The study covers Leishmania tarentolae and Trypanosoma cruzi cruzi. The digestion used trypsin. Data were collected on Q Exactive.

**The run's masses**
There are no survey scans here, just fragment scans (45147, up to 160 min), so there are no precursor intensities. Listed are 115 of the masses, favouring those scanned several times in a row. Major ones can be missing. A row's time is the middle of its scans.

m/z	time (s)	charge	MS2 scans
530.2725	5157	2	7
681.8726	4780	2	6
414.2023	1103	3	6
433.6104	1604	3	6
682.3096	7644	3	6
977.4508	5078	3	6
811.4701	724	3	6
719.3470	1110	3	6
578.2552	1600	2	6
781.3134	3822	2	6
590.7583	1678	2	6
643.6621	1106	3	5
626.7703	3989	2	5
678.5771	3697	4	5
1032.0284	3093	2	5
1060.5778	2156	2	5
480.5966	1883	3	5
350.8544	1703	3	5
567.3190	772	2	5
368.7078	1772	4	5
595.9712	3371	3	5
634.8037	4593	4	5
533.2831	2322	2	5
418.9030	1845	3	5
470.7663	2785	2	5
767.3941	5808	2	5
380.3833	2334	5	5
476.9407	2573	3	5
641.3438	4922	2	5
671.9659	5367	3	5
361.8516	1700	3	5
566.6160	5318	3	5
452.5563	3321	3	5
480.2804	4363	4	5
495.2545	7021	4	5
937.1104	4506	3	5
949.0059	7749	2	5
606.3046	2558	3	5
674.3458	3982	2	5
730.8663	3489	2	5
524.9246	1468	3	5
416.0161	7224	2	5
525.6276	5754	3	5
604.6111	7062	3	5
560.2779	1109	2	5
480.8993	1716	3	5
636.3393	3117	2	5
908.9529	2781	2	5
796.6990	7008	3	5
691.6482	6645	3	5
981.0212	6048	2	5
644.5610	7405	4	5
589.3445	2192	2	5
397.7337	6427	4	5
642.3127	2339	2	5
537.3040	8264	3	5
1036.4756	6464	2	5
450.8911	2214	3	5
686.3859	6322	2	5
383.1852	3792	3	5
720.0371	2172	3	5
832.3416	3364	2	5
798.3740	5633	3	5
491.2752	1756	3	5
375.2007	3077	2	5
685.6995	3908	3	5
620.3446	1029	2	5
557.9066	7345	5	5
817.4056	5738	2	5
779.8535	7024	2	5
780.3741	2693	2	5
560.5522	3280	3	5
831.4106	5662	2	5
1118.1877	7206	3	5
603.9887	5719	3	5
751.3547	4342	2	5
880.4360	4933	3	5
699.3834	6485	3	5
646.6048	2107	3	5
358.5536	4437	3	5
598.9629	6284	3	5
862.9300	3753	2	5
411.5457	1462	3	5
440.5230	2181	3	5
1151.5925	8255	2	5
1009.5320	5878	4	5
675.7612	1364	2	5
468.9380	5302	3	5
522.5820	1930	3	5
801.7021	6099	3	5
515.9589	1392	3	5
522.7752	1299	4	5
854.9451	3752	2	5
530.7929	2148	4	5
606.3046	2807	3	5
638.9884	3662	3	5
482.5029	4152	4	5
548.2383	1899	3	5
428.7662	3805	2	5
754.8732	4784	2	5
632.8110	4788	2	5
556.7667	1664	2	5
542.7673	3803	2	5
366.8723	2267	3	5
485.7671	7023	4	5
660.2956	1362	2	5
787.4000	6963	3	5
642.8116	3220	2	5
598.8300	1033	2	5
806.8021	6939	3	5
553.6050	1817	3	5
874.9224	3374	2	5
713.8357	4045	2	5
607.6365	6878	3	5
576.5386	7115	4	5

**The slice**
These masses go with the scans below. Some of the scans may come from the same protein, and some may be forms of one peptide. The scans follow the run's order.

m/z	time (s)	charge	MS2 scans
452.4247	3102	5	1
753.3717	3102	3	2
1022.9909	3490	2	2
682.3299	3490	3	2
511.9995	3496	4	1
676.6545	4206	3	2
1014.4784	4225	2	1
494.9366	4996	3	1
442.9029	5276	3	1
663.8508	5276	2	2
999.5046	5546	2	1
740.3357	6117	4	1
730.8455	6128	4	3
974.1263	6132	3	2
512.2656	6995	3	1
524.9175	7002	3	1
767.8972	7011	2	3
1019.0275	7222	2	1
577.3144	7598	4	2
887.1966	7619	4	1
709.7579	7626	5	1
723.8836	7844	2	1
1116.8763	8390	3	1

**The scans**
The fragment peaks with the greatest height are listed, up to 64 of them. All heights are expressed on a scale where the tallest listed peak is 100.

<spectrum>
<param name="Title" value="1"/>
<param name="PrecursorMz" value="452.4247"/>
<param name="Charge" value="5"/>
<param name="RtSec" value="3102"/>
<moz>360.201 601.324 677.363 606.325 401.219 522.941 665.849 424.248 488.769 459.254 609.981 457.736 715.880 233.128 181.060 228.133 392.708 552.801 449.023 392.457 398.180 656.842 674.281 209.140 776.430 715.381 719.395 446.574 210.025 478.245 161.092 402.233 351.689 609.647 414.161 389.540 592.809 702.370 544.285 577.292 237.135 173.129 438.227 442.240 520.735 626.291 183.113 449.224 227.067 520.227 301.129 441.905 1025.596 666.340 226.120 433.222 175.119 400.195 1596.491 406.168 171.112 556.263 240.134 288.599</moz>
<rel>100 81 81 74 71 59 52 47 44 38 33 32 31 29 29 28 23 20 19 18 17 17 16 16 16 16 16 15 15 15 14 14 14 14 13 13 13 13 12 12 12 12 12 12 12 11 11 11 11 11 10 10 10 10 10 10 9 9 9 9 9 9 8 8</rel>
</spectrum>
Proposed sequence: QDSTPYHVEPQEKPAYRGR - 99%
Protein: Putative Mitochondrial ribosomal protein S18 (C3747_57g66, A0A2V2WV26, Trypanosoma cruzi)
Matched peaks:
y1: 175.119
internal HV-CO: 209.140
internal PQ: 226.120
b2-NH3: 227.067
internal HV: 237.135
internal YH: 301.129
y6-NH3 2+: 351.689
y6 2+: 360.201
internal PYH: 398.180
internal YHV: 400.195
y10 3+: 401.219
b7-H2O 2+: 406.168
b4-H2O: 414.161
y7 2+: 424.248
prec-NH3 5+: 449.023
prec-NH3 5+ 13C: 449.224
y8 2+: 488.769
b9-H2O 2+: 520.227
y13 3+: 522.941
y9-NH3 2+: 544.285
y9 2+: 552.801
y14 3+: 577.292
y10-NH3 2+: 592.809
y10 2+: 601.324
y15 3+: 609.647
internal PYHVE: 626.291
y11-H2O 2+: 656.842
y11 2+: 665.849
b6-H2O: 674.281
y6-NH3: 702.370
y12 2+: 715.381
y6: 719.395

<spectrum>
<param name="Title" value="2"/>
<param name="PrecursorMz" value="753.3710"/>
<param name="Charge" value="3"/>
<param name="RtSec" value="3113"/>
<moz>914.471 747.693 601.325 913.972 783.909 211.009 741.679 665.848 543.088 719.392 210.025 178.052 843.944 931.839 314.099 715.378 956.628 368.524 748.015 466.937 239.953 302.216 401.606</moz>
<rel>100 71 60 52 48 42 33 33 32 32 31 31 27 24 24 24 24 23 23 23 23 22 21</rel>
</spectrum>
The same neutral mass as scan 1, at another charge and at about the same time. The peaks in common include that scan's y6, y10 2+, y11 2+ and y12 2+.
Proposed sequence: QDSTPYHVEPQEKPAYRGR - 90%
Protein: Putative Mitochondrial ribosomal protein S18 (C3747_57g66, A0A2V2WV26, Trypanosoma cruzi)
Matched peaks:
b3-NH3: 314.099
y10 2+: 601.325
y11 2+: 665.848
y12 2+: 715.378
y6: 719.392
prec-NH3 3+: 747.693
y13 2+: 783.909
y15 2+: 913.972
y15 2+ 13C: 914.471

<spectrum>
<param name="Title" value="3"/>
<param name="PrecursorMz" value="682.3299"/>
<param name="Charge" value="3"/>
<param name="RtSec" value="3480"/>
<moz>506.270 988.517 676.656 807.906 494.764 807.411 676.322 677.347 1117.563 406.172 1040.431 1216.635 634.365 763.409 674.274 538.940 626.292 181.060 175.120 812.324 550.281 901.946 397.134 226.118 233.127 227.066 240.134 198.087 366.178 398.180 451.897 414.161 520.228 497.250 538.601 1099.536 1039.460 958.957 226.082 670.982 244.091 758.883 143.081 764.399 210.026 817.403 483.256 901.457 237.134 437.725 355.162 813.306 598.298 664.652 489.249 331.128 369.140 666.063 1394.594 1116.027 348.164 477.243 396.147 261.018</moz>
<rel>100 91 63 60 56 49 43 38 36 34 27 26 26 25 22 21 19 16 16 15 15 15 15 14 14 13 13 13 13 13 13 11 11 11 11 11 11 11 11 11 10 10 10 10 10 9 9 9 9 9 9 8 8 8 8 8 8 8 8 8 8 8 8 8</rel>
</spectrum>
Relative to scan 1, the neutral mass is about 213.12 Da lighter. Shared peaks include scan 1's y1. Shifted by that mass, divided by the ion's charge: scan 1's y6 to 506.270 (y4 here), y10 2+ to 494.764 (y8 2+ here).
Proposed sequence: QDSTPYHVEPQEKPAYR - 99%
Protein: Putative Mitochondrial ribosomal protein S18 (C3747_57g66, A0A2V2WV26, Trypanosoma cruzi)
Matched peaks:
y1: 175.120
b2-H2O: 226.082
internal PQ: 226.118
b2-NH3: 227.066
internal HV: 237.134
b2: 244.091
b3: 331.128
internal HVE-H2O: 348.164
internal EPQ: 355.162
internal HVE: 366.178
internal PYH: 398.180
b7-H2O 2+: 406.172
b4-H2O: 414.161
y7-NH3 2+: 437.725
internal PQEK: 483.256
y4-NH3: 489.249
y8 2+: 494.764
internal PYHV: 497.250
y4: 506.270
b9-H2O 2+: 520.228
y9-H2O 2+: 550.281
internal PYHVE: 626.292
y5: 634.365
b6-H2O: 674.274
prec-H2O 3+: 676.322
prec-NH3 3+: 676.656
y11 2+: 677.347
y12 2+: 758.883
y6: 763.409
y13 2+: 807.411
y13 2+ 13C: 807.906
b7-NH3: 812.324
y15 2+: 901.457
y16 2+: 958.957
y8: 988.517
b9-H2O: 1039.460
b9-NH3: 1040.431
y9-H2O: 1099.536
y9: 1117.563
y10: 1216.635
b12-NH3: 1394.594

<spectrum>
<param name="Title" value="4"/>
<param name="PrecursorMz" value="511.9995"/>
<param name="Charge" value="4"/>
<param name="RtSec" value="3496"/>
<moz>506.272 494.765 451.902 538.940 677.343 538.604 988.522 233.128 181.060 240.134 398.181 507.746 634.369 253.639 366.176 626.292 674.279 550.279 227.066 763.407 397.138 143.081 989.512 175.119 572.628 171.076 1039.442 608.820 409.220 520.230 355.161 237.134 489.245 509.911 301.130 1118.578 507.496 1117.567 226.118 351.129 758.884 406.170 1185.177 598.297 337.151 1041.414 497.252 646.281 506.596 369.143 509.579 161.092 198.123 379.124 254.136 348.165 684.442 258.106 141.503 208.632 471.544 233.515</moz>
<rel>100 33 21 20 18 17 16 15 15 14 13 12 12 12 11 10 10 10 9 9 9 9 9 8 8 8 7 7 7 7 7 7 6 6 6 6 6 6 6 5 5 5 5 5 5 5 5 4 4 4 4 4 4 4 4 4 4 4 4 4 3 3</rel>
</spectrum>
Same neutral mass as scan 3, in a different charge state and at about the same time. Shared peaks include that scan's y4, y5, y6, y8, y8 2+, y9, y11 2+ and y12 2+.
Proposed sequence: QDSTPYHVEPQEKPAYR - 99%
Protein: Putative Mitochondrial ribosomal protein S18 (C3747_57g66, A0A2V2WV26, Trypanosoma cruzi)
Matched peaks:
y1: 175.119
internal PQ-CO: 198.123
internal PQ: 226.118
b2-NH3: 227.066
internal HV: 237.134
y4 2+: 253.639
internal QE: 258.106
internal YH: 301.130
internal EPQ-H2O: 337.151
internal HVE-H2O: 348.165
internal EPQ: 355.161
internal HVE: 366.176
internal PYH: 398.181
b7-H2O 2+: 406.170
y3: 409.220
y11 3+: 451.902
y4-NH3: 489.245
y8 2+: 494.765
internal PYHV: 497.252
y4: 506.272
prec-H2O 4+: 507.496
prec-NH3 4+: 507.746
b9-H2O 2+: 520.230
y13 3+: 538.604
y13 3+ 13C: 538.940
y9-H2O 2+: 550.279
y10 2+: 608.820
internal PYHVE: 626.292
y5: 634.369
b6-H2O: 674.279
y11 2+: 677.343
y12 2+: 758.884
y6: 763.407
y8: 988.522
b9-H2O: 1039.442
y9: 1117.567
y9 13C: 1118.578

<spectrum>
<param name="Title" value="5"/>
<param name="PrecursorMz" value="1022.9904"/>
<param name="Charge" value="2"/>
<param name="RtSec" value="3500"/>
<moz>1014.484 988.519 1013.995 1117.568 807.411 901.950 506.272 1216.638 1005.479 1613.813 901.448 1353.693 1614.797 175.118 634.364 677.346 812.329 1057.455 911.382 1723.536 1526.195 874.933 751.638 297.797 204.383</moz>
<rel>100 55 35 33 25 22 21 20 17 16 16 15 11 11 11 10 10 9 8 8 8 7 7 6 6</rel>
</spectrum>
The same neutral mass as scan 3, at another charge and at about the same time. The peaks in common include scan 3's y4, y5, y8, y9, y10, y11 2+, y13 2+ and y15 2+.
Proposed sequence: QDSTPYHVEPQEKPAYR - 99%
Protein: Putative Mitochondrial ribosomal protein S18 (C3747_57g66, A0A2V2WV26, Trypanosoma cruzi)
Matched peaks:
y1: 175.118
y4: 506.272
y5: 634.364
y11 2+: 677.346
y13 2+: 807.411
b7-NH3: 812.329
y15 2+: 901.448
y15 2+ 13C: 901.950
b8-NH3: 911.382
y8: 988.519
prec-H2O 2+: 1013.995
prec-NH3 2+: 1014.484
b9: 1057.455
y9: 1117.568
y10: 1216.638
y11: 1353.693
y13: 1613.813

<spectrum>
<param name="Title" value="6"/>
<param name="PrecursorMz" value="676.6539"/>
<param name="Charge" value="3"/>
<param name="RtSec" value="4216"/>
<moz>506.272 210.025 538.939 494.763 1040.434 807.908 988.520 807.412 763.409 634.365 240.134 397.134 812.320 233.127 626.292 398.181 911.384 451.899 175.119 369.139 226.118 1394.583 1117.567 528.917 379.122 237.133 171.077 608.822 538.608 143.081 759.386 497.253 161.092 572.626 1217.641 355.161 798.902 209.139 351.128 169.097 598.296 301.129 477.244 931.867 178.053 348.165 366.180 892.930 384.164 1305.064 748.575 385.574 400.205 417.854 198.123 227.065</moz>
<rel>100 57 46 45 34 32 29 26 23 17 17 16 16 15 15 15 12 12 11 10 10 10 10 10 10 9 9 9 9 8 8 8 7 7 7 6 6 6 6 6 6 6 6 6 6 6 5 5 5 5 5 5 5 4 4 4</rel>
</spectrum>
Compared with scan 5, this peptide measures about 17.03 Da lighter. The peaks in common include scan 5's y1, y4, y5, y8, y9 and y13 2+. Moved by the same mass: that scan's b9 to 1040.434.
Proposed sequence: [Gln->pyro-Glu]-QDSTPYHVEPQEKPAYR - 99%
Protein: Putative Mitochondrial ribosomal protein S18 (C3747_57g66, A0A2V2WV26, Trypanosoma cruzi)
Matched peaks:
internal PA: 169.097
y1: 175.119
internal PQ-CO: 198.123
internal HV-CO: 209.139
internal PQ: 226.118
b2: 227.065
internal HV: 237.133
internal YH: 301.129
internal HVE-H2O: 348.165
internal EPQ: 355.161
internal HVE: 366.180
b4-H2O: 397.134
internal PYH: 398.181
y8 2+: 494.763
internal PYHV: 497.253
y4: 506.272
y10 2+: 608.822
internal PYHVE: 626.292
y5: 634.365
y6: 763.409
y13-NH3 2+: 798.902
y13 2+: 807.412
y13 2+ 13C: 807.908
b7: 812.320
y15-NH3 2+: 892.930
b8: 911.384
y8: 988.520
b9: 1040.434
y9: 1117.567
b12: 1394.583

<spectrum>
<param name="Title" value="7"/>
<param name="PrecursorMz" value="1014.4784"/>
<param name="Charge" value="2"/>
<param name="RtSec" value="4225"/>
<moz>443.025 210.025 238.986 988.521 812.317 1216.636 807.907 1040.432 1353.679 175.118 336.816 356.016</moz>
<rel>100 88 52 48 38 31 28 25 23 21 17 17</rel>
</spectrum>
The same neutral mass as scan 6, in a different charge state and at about the same time. The peaks in common include scan 6's b7, b9, y1 and y8.
Proposed sequence: [Gln->pyro-Glu]-QDSTPYHVEPQEKPAYR - 90%
Protein: Putative Mitochondrial ribosomal protein S18 (C3747_57g66, A0A2V2WV26, Trypanosoma cruzi)
Matched peaks:
y1: 175.118
b7: 812.317
y8: 988.521
b9: 1040.432
y10: 1216.636
y11: 1353.679

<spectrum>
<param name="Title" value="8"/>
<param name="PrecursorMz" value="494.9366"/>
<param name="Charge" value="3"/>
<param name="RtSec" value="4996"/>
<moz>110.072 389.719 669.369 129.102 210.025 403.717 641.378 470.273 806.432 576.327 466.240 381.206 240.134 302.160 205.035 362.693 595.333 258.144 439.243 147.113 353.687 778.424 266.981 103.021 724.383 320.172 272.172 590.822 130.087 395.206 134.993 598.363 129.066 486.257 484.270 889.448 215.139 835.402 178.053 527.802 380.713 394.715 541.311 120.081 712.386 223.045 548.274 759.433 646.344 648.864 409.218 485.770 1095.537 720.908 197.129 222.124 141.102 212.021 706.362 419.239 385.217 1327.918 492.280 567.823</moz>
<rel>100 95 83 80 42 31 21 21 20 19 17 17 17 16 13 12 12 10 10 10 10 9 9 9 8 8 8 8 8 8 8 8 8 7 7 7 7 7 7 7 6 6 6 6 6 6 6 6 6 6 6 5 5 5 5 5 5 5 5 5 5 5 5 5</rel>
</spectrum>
Proposed sequence: RYFKELEELQK - 99%
Protein: Putative Mitochondrial ribosomal protein S18 (C3747_57g66, A0A2V2WV26, Trypanosoma cruzi)
Matched peaks:
immonium F: 120.081
y1-H2O: 129.102
y1-NH3: 130.087
y1: 147.113
y2-NH3: 258.144
b2-H2O: 302.160
b2: 320.172
b5-H2O 2+: 353.687
b5 2+: 362.693
b6 2+: 419.239
a3: 439.243
b8 2+: 548.274
b4: 595.333
y5: 646.344
b5-H2O: 706.362
b5: 724.383
y6: 759.433
b8: 1095.537

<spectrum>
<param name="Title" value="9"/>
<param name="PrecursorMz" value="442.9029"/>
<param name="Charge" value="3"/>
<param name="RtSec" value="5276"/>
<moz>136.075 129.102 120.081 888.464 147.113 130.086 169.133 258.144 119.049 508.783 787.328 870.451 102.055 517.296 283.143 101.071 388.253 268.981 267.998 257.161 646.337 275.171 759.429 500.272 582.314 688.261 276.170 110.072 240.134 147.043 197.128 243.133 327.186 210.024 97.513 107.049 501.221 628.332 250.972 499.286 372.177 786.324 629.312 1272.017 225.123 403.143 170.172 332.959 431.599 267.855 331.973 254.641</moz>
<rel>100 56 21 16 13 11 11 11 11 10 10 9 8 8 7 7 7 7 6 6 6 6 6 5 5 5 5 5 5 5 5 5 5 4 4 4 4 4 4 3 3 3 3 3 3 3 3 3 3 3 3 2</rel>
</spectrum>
Relative to scan 8, the neutral mass is about 156.10 Da lighter. The peaks in common include scan 8's y1, y5 and y6.
Proposed sequence: YFKELEELQK - 99%
Protein: Putative Mitochondrial ribosomal protein S18 (C3747_57g66, A0A2V2WV26, Trypanosoma cruzi)
Matched peaks:
immonium Q: 101.071
immonium E: 102.055
immonium F: 120.081
y1-H2O: 129.102
y1-NH3: 130.086
immonium Y: 136.075
y1: 147.113
internal EL-H2O: 225.123
internal EL: 243.133
y2-H2O: 257.161
y2-NH3: 258.144
y2: 275.171
internal FK: 276.170
a2: 283.143
internal ELE: 372.177
y3: 388.253
y4-H2O: 499.286
y4-NH3: 500.272
internal ELEE: 501.221
y8 2+: 508.783
y4: 517.296
y9 2+: 582.314
y5-H2O: 628.332
y5-NH3: 629.312
y5: 646.337
y6: 759.429
y7-H2O: 870.451
y7: 888.464

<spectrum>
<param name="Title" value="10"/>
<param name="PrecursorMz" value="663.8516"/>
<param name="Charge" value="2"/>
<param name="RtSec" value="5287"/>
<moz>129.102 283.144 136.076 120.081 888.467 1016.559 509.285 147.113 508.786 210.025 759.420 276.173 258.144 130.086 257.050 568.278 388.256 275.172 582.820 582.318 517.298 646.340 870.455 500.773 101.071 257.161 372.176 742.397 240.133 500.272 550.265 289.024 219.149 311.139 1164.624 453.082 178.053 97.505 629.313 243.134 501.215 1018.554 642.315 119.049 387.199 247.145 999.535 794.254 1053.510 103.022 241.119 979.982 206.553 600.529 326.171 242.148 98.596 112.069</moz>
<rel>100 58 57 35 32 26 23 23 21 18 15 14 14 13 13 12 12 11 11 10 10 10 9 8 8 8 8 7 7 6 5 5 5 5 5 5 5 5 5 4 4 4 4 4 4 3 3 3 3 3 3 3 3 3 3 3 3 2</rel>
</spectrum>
Same neutral mass as scan 9, in a different charge state and at about the same time. Shared peaks include that scan's y2, y3, y4, y5, y6, y7, y8 2+ and y9 2+.
Proposed sequence: YFKELEELQK - 99%
Protein: Putative Mitochondrial ribosomal protein S18 (C3747_57g66, A0A2V2WV26, Trypanosoma cruzi)
Matched peaks:
immonium Q: 101.071
immonium F: 120.081
y1-H2O: 129.102
y1-NH3: 130.086
immonium Y: 136.076
y1: 147.113
internal LQ: 242.148
internal EL: 243.134
y2-H2O: 257.161
y2-NH3: 258.144
y2: 275.172
internal FK: 276.173
a2: 283.144
b2: 311.139
internal ELE: 372.176
y3: 388.256
y4-NH3: 500.272
internal ELEE: 501.215
y8 2+: 508.786
y8 2+ 13C: 509.285
y4: 517.298
b4-H2O: 550.265
b4: 568.278
y9 2+: 582.318
y9 2+ 13C: 582.820
y5-NH3: 629.313
y5: 646.340
y6-NH3: 742.397
y6: 759.420
y7-H2O: 870.455
y7: 888.467
y8-NH3: 999.535
y8: 1016.559

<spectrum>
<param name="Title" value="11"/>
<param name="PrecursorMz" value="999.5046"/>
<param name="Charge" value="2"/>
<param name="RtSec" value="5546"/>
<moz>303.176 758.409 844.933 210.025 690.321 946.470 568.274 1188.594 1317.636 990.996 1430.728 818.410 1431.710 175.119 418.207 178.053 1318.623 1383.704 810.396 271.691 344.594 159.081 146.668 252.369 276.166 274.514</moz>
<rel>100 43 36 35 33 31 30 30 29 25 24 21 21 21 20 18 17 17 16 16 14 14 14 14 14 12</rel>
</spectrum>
Compared with scan 10, the neutral mass is about 671.31 Da heavier. Shared peaks include that scan's b4. Shifted by that mass: scan 10's y1 to 818.410 (y8 here), y2 to 946.470 (y9 here), y4 to 1188.594 (y11 here), y5 to 1317.636 (y12 here), y6 to 1430.728 (y13 here).
Proposed sequence: YFKELEELQKNASN[Deamidated]GAR - 98%
Protein: Putative Mitochondrial ribosomal protein S18 (C3747_57g66, A0A2V2WV26, Trypanosoma cruzi)
Matched peaks:
y1: 175.119
y3: 303.176
y4: 418.207
b4: 568.274
y7: 690.321
b6: 810.396
y8: 818.410
y9: 946.470
prec-NH3 2+: 990.996
y11: 1188.594
y12: 1317.636
y13: 1430.728

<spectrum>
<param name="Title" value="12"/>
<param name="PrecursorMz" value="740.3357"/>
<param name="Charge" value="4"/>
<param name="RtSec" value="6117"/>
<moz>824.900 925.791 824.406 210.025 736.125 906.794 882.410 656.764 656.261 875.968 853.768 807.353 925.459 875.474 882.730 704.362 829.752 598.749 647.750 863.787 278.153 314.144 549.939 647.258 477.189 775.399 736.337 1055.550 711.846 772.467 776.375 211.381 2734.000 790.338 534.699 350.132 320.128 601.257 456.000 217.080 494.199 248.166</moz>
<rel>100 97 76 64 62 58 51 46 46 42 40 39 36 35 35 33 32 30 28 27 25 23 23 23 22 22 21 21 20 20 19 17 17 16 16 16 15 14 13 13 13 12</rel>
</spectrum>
Proposed sequence: NAQPFDIEDKDPQGMQRPSPEVYMK with a potassium ion in place of a proton (+37.956 Da) (unlocalised) - 40%
Protein: Putative Mitochondrial ribosomal protein S18 (C3747_57g66, A0A2V2WV26, Trypanosoma cruzi), if the peptide is right
Matched peaks:
y2: 278.153
b3: 314.144
y14 3+: 549.939
b10 2+: 598.749
b11-H2O 2+: 647.258
b11-NH3 2+: 647.750
b11 2+: 656.261
b11 2+ 13C: 656.764
y12 2+: 711.846
y14 2+: 824.406
y22 3+: 882.410

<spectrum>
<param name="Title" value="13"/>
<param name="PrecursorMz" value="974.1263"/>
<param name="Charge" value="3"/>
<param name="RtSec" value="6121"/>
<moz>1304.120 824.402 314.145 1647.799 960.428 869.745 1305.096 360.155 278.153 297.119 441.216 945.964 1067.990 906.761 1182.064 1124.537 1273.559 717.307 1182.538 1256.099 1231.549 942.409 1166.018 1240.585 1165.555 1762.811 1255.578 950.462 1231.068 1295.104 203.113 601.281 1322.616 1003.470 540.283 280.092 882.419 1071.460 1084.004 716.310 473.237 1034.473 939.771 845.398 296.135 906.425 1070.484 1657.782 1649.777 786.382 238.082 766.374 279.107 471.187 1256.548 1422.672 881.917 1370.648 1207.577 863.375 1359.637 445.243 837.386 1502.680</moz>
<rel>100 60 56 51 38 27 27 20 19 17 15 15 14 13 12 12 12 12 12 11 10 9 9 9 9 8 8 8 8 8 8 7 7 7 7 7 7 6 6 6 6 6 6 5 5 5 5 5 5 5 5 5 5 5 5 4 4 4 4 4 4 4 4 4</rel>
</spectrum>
Proposed sequence: NAQPFDIEDKDPQGMQRPSPEVYMK - 99%
Protein: Putative Mitochondrial ribosomal protein S18 (C3747_57g66, A0A2V2WV26, Trypanosoma cruzi)
Matched peaks:
y2: 278.153
b3-H2O: 296.135
b3-NH3: 297.119
b3: 314.145
internal PFD: 360.155
y3: 441.216
internal PFDI: 473.237
y4: 540.283
internal PFDIED: 717.307
y6: 766.374
b7: 786.382
y14 2+: 824.402
y22 3+: 869.745
y15 2+: 881.917
y15 2+ 13C: 882.419
y16 2+: 945.964
y8: 950.462
y17 2+: 1003.470
b18 2+: 1034.473
y18 2+: 1067.990
y19 2+: 1124.537
y20 2+: 1182.064
b21-NH3 2+: 1182.538
b22-H2O 2+: 1231.549
b22 2+: 1240.585
y21 2+: 1255.578
b11-NH3: 1256.548
b11: 1273.559
y22-H2O 2+: 1295.104
y22 2+: 1304.120
y23-NH3 2+: 1359.637
b12: 1370.648
y12: 1422.672
y14: 1647.799
y15: 1762.811

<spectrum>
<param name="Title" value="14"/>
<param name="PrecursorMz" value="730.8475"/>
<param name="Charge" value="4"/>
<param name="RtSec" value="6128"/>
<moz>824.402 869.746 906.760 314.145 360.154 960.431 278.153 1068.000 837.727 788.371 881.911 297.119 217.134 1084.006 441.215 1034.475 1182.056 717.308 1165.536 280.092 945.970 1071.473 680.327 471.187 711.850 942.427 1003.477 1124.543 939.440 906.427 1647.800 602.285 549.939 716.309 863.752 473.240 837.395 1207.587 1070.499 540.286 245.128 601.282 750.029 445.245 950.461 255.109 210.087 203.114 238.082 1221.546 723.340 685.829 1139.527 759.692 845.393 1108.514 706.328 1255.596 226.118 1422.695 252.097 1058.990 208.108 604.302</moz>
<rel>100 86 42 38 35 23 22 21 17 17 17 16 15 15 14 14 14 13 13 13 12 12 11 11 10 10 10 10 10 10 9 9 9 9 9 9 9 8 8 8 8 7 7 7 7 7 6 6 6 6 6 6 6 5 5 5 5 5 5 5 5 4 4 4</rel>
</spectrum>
The same neutral mass as scan 13, at another charge and at about the same time. Recurring here: scan 13's y15 2+, y16 2+, y17 2+, y18 2+, y19 2+, y20 2+, y21 2+ and y22 3+.
Proposed sequence: NAQPFDIEDKDPQGMQRPSPEVYMK - 99%
Protein: Putative Mitochondrial ribosomal protein S18 (C3747_57g66, A0A2V2WV26, Trypanosoma cruzi)
Matched peaks:
internal PF-CO: 217.134
internal QP: 226.118
internal PF: 245.128
y2: 278.153
b3-NH3: 297.119
b3: 314.145
internal PFD: 360.154
y3: 441.215
internal PFDI: 473.240
y4: 540.286
y14 3+: 549.939
internal PFDIE: 602.285
y12 2+: 711.850
internal PFDIED: 717.308
y19 3+: 750.029
y20 3+: 788.371
y14 2+: 824.402
y21 3+: 837.395
y21 3+ 13C: 837.727
y22 3+: 869.746
y15 2+: 881.911
y16 2+: 945.970
y8: 950.461
y17 2+: 1003.477
b18 2+: 1034.475
y18-H2O 2+: 1058.990
y18 2+: 1068.000
y19 2+: 1124.543
y20 2+: 1182.056
y21 2+: 1255.596
y12: 1422.695
y14: 1647.800

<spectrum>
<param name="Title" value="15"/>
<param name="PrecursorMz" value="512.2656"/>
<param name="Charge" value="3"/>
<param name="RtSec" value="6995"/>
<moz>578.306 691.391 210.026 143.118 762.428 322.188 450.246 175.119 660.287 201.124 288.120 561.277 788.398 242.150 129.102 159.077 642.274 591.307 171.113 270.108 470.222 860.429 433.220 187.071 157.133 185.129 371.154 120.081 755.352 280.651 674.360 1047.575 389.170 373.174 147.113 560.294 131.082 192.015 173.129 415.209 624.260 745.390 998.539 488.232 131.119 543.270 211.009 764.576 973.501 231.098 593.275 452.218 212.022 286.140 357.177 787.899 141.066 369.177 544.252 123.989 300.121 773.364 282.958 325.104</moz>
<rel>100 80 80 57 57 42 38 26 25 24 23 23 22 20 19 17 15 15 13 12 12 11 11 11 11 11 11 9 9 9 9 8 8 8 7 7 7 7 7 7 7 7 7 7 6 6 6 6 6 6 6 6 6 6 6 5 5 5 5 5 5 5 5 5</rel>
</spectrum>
Proposed sequence: TGETVGDIALQQFR - 99%
Protein: Putative Mitochondrial ribosomal protein S18 (C3747_57g66, A0A2V2WV26, Trypanosoma cruzi)
Matched peaks:
immonium F: 120.081
a2: 131.082
b2-H2O: 141.066
internal IA-CO: 157.133
b2: 159.077
internal TV-CO: 173.129
y1: 175.119
internal IA: 185.129
internal GE: 187.071
internal TV: 201.124
internal ET: 231.098
internal LQ: 242.150
b3-H2O: 270.108
internal GDI: 286.140
b3: 288.120
y2: 322.188
internal GDIA: 357.177
b4-H2O: 371.154
internal TVGD: 373.174
b4: 389.170
y3-NH3: 433.220
y3: 450.246
b5-H2O: 470.222
b5: 488.232
y4-H2O: 560.294
y4-NH3: 561.277
y4: 578.306
b7-H2O: 642.274
b7: 660.287
y5-NH3: 674.360
y5: 691.391
b8-H2O: 755.352
y6: 762.428
b8: 773.364

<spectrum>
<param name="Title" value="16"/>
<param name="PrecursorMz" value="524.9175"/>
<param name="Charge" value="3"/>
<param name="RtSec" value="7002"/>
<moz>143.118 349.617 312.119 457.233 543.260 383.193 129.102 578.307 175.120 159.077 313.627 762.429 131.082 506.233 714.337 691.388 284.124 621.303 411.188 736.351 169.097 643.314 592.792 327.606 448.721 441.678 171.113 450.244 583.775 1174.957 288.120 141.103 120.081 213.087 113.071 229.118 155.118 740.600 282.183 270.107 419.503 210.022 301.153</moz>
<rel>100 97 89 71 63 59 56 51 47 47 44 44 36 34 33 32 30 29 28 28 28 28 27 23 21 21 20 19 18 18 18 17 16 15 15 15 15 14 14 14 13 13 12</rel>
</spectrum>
Against scan 15, the neutral mass is about 37.96 Da heavier. Recurring here: that scan's b2, b3, y1, y3, y4, y5 and y6.
Proposed sequence: TGETVGDIALQQFR with a calcium ion in place of two protons (+37.947 Da); the site is not settled - 90%
Protein: Putative Mitochondrial ribosomal protein S18 (C3747_57g66, A0A2V2WV26, Trypanosoma cruzi)
Matched peaks:
immonium F: 120.081
a2: 131.082
b2: 159.077
y1: 175.120
b3-H2O: 270.107
b3: 288.120
y3: 450.244
y8-NH3 2+: 506.233
y9 2+: 543.260
y4: 578.307
y10 2+: 592.792
y11 2+: 643.314
y5: 691.388
y13 2+: 736.351
y6: 762.429

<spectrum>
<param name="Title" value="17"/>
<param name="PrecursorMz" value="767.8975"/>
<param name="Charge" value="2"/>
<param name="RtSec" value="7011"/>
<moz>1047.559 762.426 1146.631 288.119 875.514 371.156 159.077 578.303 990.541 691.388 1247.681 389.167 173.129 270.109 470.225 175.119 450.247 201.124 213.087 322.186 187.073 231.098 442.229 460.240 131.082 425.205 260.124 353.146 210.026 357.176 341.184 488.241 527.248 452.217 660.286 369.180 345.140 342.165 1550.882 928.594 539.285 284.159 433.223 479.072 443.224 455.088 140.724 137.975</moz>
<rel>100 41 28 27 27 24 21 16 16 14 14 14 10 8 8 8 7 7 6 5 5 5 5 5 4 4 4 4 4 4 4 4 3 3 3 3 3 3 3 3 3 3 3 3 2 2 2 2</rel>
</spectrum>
Same neutral mass as scan 15, at another charge and at about the same time. Shared peaks include that scan's b5, b7, y1, y2, y3, y4, y5 and y6.
Proposed sequence: TGETVGDIALQQFR - 99%
Protein: Putative Mitochondrial ribosomal protein S18 (C3747_57g66, A0A2V2WV26, Trypanosoma cruzi)
Matched peaks:
a2: 131.082
b2: 159.077
internal TV-CO: 173.129
y1: 175.119
internal GE: 187.073
internal TV: 201.124
internal ET-H2O: 213.087
internal ET: 231.098
a3: 260.124
b3-H2O: 270.109
b3: 288.119
y2: 322.186
internal GDIA: 357.176
b4-H2O: 371.156
b4: 389.167
y3-NH3: 433.223
y3: 450.247
a5: 460.240
b5-H2O: 470.225
b5: 488.241
b6-H2O: 527.248
y4: 578.303
b7: 660.286
y5: 691.388
y6: 762.426
y7: 875.514
y8: 990.541
y9: 1047.559
y10: 1146.631
y11: 1247.681

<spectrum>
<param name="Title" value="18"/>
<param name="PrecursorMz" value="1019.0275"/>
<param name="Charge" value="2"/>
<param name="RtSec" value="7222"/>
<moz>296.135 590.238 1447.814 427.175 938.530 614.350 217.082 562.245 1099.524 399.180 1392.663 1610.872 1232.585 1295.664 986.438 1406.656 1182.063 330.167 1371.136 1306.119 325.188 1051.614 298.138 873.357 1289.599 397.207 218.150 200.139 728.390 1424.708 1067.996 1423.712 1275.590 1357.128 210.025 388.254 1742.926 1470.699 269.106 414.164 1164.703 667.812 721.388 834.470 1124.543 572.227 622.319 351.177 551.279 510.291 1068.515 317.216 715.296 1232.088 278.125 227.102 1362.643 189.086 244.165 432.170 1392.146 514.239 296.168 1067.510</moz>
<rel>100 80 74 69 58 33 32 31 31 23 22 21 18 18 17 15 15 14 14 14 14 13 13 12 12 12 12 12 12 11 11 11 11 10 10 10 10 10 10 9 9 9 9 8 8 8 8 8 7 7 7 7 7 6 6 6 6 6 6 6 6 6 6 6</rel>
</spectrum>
Proposed sequence: TGHMYPADILPLNPEAVAK - 99%
Protein: Putative Mitochondrial ribosomal protein S18 (C3747_57g66, A0A2V2WV26, Trypanosoma cruzi)
Matched peaks:
y2-H2O: 200.139
y2: 218.150
internal PE: 227.102
internal HM: 269.106
b3-H2O: 278.125
b3: 296.135
internal PEA: 298.138
y3: 317.216
internal PLN: 325.188
y4: 388.254
internal PADI: 397.207
a4: 399.180
b4: 427.175
internal HMY: 432.170
internal PADIL: 510.291
internal PLNPE: 551.279
a5: 562.245
b5-H2O: 572.227
b5: 590.238
y6: 614.350
internal PLNPEA: 622.319
y7: 728.390
b8: 873.357
y9: 938.530
b9: 986.438
y10: 1051.614
b10: 1099.524
y11: 1164.703
b13: 1423.712
b13 13C: 1424.708
y14: 1447.814
y15: 1610.872

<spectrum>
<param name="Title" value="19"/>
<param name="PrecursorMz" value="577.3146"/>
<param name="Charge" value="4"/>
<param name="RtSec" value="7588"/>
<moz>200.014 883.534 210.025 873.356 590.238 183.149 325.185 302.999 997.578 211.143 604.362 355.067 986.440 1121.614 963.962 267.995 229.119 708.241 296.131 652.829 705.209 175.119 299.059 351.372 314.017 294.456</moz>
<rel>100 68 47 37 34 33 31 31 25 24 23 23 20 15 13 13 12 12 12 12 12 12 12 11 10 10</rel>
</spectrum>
Against scan 18, the neutral mass is about 269.19 Da heavier. Recurring here: that scan's b5, b8 and b9. Moved by the same mass: that scan's y6 to 883.534 (y8 here), y7 to 997.578 (y9 here).
Proposed sequence: TGHMYPADILPLNPEAVAKLR - 90%
Protein: Putative Mitochondrial ribosomal protein S18 (C3747_57g66, A0A2V2WV26, Trypanosoma cruzi)
Matched peaks:
y1: 175.119
internal PLN: 325.185
b5: 590.238
y11 2+: 604.362
b8: 873.356
y8: 883.534
b9: 986.440
y9: 997.578

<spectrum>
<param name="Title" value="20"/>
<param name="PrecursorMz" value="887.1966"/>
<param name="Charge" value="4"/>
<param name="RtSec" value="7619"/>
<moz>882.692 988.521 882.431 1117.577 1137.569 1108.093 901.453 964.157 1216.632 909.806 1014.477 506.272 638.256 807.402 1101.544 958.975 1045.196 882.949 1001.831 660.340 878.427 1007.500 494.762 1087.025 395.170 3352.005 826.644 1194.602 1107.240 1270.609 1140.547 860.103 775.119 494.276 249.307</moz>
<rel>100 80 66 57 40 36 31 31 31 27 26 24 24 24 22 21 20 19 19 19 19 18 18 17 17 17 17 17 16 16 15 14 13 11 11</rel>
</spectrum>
Proposed sequence: QPWNEYINLLTKQDSTPYHVEPQEKPAYR picked at isotope +1 - 90%
Protein: Putative Mitochondrial ribosomal protein S18 (C3747_57g66, A0A2V2WV26, Trypanosoma cruzi)
Matched peaks:
b3-NH3: 395.170
y8 2+: 494.762
y4: 506.272
b5-NH3: 638.256
y13 2+: 807.402
prec-H2O 4+: 882.431
prec-NH3 4+: 882.692
prec-NH3 4+ 13C: 882.949
y15 2+: 901.453
y23 3+: 909.806
y16 2+: 958.975
y24 3+: 964.157
y8: 988.521
y17-NH3 2+: 1014.477
y26 3+: 1045.196
y18 2+: 1087.025
y9: 1117.577
y19 2+: 1137.569
b9-H2O: 1140.547
y10: 1216.632
b21-NH3 2+: 1270.609

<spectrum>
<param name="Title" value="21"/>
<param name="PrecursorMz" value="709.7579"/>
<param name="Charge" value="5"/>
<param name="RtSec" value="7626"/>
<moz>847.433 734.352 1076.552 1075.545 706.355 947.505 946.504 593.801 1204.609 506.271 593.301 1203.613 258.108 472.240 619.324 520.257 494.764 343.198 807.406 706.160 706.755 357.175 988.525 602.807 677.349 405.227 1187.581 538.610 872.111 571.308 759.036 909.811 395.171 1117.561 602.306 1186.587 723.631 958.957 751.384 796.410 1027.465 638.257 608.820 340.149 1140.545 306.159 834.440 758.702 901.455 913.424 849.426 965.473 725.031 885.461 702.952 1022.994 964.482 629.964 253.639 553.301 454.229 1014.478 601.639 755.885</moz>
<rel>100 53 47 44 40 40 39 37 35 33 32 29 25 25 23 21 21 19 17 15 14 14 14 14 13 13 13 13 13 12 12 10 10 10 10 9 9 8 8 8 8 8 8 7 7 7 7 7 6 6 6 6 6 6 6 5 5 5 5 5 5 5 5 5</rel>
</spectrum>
Against scan 4, the neutral mass is about 1499.78 Da heavier. The peaks in common include that scan's y4, y4 2+, y8, y8 2+, y9, y10 2+, y11 2+ and y13 3+.
Proposed sequence: QPWNEYINLLTKQDSTPYHVEPQEKPAYR - 99%
Protein: Putative Mitochondrial ribosomal protein S18 (C3747_57g66, A0A2V2WV26, Trypanosoma cruzi)
Matched peaks:
y4 2+: 253.639
b3-NH3: 395.171
internal VEPQ: 454.229
y8 2+: 494.764
y4: 506.271
y13 3+: 538.610
y10 2+: 608.820
b5-NH3: 638.257
y11 2+: 677.349
prec-H2O 5+: 706.160
prec-NH3 5+: 706.355
y18 3+: 725.031
y19 3+: 758.702
y19 3+ 13C: 759.036
y20 3+: 796.410
y13 2+: 807.406
y14-NH3 2+: 849.426
y22 3+: 872.111
y15 2+: 901.455
y23 3+: 909.811
b7-H2O: 913.424
y16 2+: 958.957
y8: 988.525
y17-NH3 2+: 1014.478
y17 2+: 1022.994
b8-H2O: 1027.465
y9: 1117.561
b9-H2O: 1140.545
Probably mixed in: TLQEVLDVDVMR (2+, m/z 709.37): y2 306.159, b3 343.198, y3 405.227, b4 472.240, y4 520.257, b5 571.308, y5 619.324, y6 734.352, y7 847.433, y8 946.504, y9 1075.545

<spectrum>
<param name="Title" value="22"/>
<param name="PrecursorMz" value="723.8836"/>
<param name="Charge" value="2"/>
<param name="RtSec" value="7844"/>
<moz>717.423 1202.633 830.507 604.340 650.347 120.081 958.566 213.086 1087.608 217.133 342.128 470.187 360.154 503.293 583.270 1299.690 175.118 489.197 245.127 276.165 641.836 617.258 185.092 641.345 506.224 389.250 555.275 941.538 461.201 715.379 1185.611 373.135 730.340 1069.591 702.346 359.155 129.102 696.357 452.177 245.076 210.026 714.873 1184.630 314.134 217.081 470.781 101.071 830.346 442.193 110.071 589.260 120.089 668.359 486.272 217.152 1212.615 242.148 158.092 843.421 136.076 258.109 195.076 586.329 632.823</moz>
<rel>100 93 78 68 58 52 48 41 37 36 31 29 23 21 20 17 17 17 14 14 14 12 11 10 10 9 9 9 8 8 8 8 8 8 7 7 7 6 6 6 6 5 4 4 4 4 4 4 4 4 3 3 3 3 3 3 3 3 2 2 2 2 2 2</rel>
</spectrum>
Proposed sequence: FPDEQLLTNLTR - 99%
Protein: Putative Mitochondrial ribosomal protein S18 (C3747_57g66, A0A2V2WV26, Trypanosoma cruzi)
Matched peaks:
immonium Q: 101.071
immonium F: 120.081
y1-NH3: 158.092
y1: 175.118
internal PD-CO: 185.092
internal PD: 213.086
internal DE-CO: 217.081
a2: 217.133
internal QL: 242.148
internal DE: 245.076
b2: 245.127
internal EQ: 258.109
y2: 276.165
internal PDE: 342.128
b3: 360.154
internal DEQ: 373.135
y3: 389.250
a4: 461.201
internal PDEQ: 470.187
y8-H2O 2+: 470.781
b4: 489.197
y4: 503.293
internal PDEQL: 583.270
y5-H2O: 586.329
a5: 589.260
y5: 604.340
b5: 617.258
y11-H2O 2+: 641.345
y11-NH3 2+: 641.836
y11 2+: 650.347
internal PDEQLL: 696.357
a6: 702.346
prec-H2O 2+: 714.873
prec-H2O 2+ 13C: 715.379
y6: 717.423
b6: 730.340
y7: 830.507
b7: 843.421
y8-NH3: 941.538
y8: 958.566
y9-H2O: 1069.591
y9: 1087.608
y10-H2O: 1184.630
y10-NH3: 1185.611
y10: 1202.633
y11: 1299.690

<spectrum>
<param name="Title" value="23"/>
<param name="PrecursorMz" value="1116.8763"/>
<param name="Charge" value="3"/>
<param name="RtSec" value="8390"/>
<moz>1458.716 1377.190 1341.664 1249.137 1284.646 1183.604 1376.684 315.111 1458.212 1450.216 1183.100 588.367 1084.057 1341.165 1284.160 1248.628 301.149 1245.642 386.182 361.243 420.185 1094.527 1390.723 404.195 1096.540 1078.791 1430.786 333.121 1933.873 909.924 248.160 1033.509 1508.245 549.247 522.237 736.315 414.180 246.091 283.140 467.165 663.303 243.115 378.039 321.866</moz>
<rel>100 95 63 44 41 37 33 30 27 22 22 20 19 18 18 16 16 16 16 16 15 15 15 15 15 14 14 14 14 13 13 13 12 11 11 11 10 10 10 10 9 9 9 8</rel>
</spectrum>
Proposed sequence: MGGSVYAN[Deamidated]AMAQFAIC[Carbamidomethyl]RQPWNEYINLLTK picked at isotope +1 - 40%; else MGGSVYANAMAQFAIC[Carbamidomethyl]RQPWNEYINLLTK picked at isotope +2 - 20%; else MGGSVYANAMAQFAIC[Carbamidomethyl]RQ[Deamidated]PWNEYINLLTK picked at isotope +1 - 15%; else MGGSVYANAMAQFAIC[Carbamidomethyl]RQPWN[Deamidated]EYINLLTK picked at isotope +1 - 10%
A deamidated peptide is hard to tell from a heavier isotope of the unmodified one.
Protein: Putative Mitochondrial ribosomal protein S18 (C3747_57g66, A0A2V2WV26, Trypanosoma cruzi)
Matched peaks under the best match:
b3: 246.091
y2: 248.160
internal GGSV: 301.149
b4-H2O: 315.111
b4: 333.121
y3: 361.243
b5-H2O: 414.180
y5: 588.367
y19 2+: 1183.100
y19 2+ 13C: 1183.604
y20 2+: 1248.628
y20 2+ 13C: 1249.137
y21 2+: 1284.160
y22 2+: 1341.664
y23 2+: 1377.190
y11: 1390.723
y24-NH3 2+: 1450.216
y24 2+: 1458.716
y25 2+: 1508.245

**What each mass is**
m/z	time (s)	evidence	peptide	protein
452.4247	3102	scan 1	QDSTPYHVEPQEKPAYRGR	Putative Mitochondrial ribosomal protein S18 (A0A2V2WV26)
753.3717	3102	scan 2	QDSTPYHVEPQEKPAYRGR	Putative Mitochondrial ribosomal protein S18 (A0A2V2WV26)
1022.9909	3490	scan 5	QDSTPYHVEPQEKPAYR	Putative Mitochondrial ribosomal protein S18 (A0A2V2WV26)
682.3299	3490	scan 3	QDSTPYHVEPQEKPAYR	Putative Mitochondrial ribosomal protein S18 (A0A2V2WV26)
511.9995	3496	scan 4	QDSTPYHVEPQEKPAYR	Putative Mitochondrial ribosomal protein S18 (A0A2V2WV26)
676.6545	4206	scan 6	[Gln->pyro-Glu]-QDSTPYHVEPQEKPAYR	Putative Mitochondrial ribosomal protein S18 (A0A2V2WV26)
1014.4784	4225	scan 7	[Gln->pyro-Glu]-QDSTPYHVEPQEKPAYR	Putative Mitochondrial ribosomal protein S18 (A0A2V2WV26)
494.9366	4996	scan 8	RYFKELEELQK	Putative Mitochondrial ribosomal protein S18 (A0A2V2WV26)
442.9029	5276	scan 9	YFKELEELQK	Putative Mitochondrial ribosomal protein S18 (A0A2V2WV26)
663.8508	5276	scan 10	YFKELEELQK	Putative Mitochondrial ribosomal protein S18 (A0A2V2WV26)
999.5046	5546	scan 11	YFKELEELQKNASN[Deamidated]GAR	Putative Mitochondrial ribosomal protein S18 (A0A2V2WV26)
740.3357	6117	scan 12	NAQPFDIEDKDPQGMQRPSPEVYMK with a potassium ion in place of a proton (+37.956 Da) (unlocalised) (only a guess)	Putative Mitochondrial ribosomal protein S18 (A0A2V2WV26), if the peptide is right
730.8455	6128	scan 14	NAQPFDIEDKDPQGMQRPSPEVYMK	Putative Mitochondrial ribosomal protein S18 (A0A2V2WV26)
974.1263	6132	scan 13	NAQPFDIEDKDPQGMQRPSPEVYMK	Putative Mitochondrial ribosomal protein S18 (A0A2V2WV26)
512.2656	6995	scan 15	TGETVGDIALQQFR	Putative Mitochondrial ribosomal protein S18 (A0A2V2WV26)
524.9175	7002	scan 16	TGETVGDIALQQFR with a calcium ion in place of two protons (+37.947 Da); the site is not settled	Putative Mitochondrial ribosomal protein S18 (A0A2V2WV26)
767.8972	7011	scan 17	TGETVGDIALQQFR	Putative Mitochondrial ribosomal protein S18 (A0A2V2WV26)
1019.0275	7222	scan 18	TGHMYPADILPLNPEAVAK	Putative Mitochondrial ribosomal protein S18 (A0A2V2WV26)
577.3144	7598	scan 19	TGHMYPADILPLNPEAVAKLR	Putative Mitochondrial ribosomal protein S18 (A0A2V2WV26)
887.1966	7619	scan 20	QPWNEYINLLTKQDSTPYHVEPQEKPAYR picked at isotope +1	Putative Mitochondrial ribosomal protein S18 (A0A2V2WV26)
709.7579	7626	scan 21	QPWNEYINLLTKQDSTPYHVEPQEKPAYR	Putative Mitochondrial ribosomal protein S18 (A0A2V2WV26)
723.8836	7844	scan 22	FPDEQLLTNLTR	Putative Mitochondrial ribosomal protein S18 (A0A2V2WV26)
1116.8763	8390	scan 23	MGGSVYAN[Deamidated]AMAQFAIC[Carbamidomethyl]RQPWNEYINLLTK picked at isotope +1 (uncertain)	Putative Mitochondrial ribosomal protein S18 (A0A2V2WV26)

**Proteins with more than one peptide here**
- Scans 1, 2, 3, 4, 5, 6, 7, 8, 9, 10, 11, 13, 14, 15, 16, 17, 18, 19, 20, 21, 22 and 23: 12 peptides of Putative Mitochondrial ribosomal protein S18 (C3747_57g66, A0A2V2WV26, Trypanosoma cruzi). These scans cover residues 4-51, 71-82, 85-123, 139-159 and 220-237 of its 319 residues. Scan 12 may belong here too.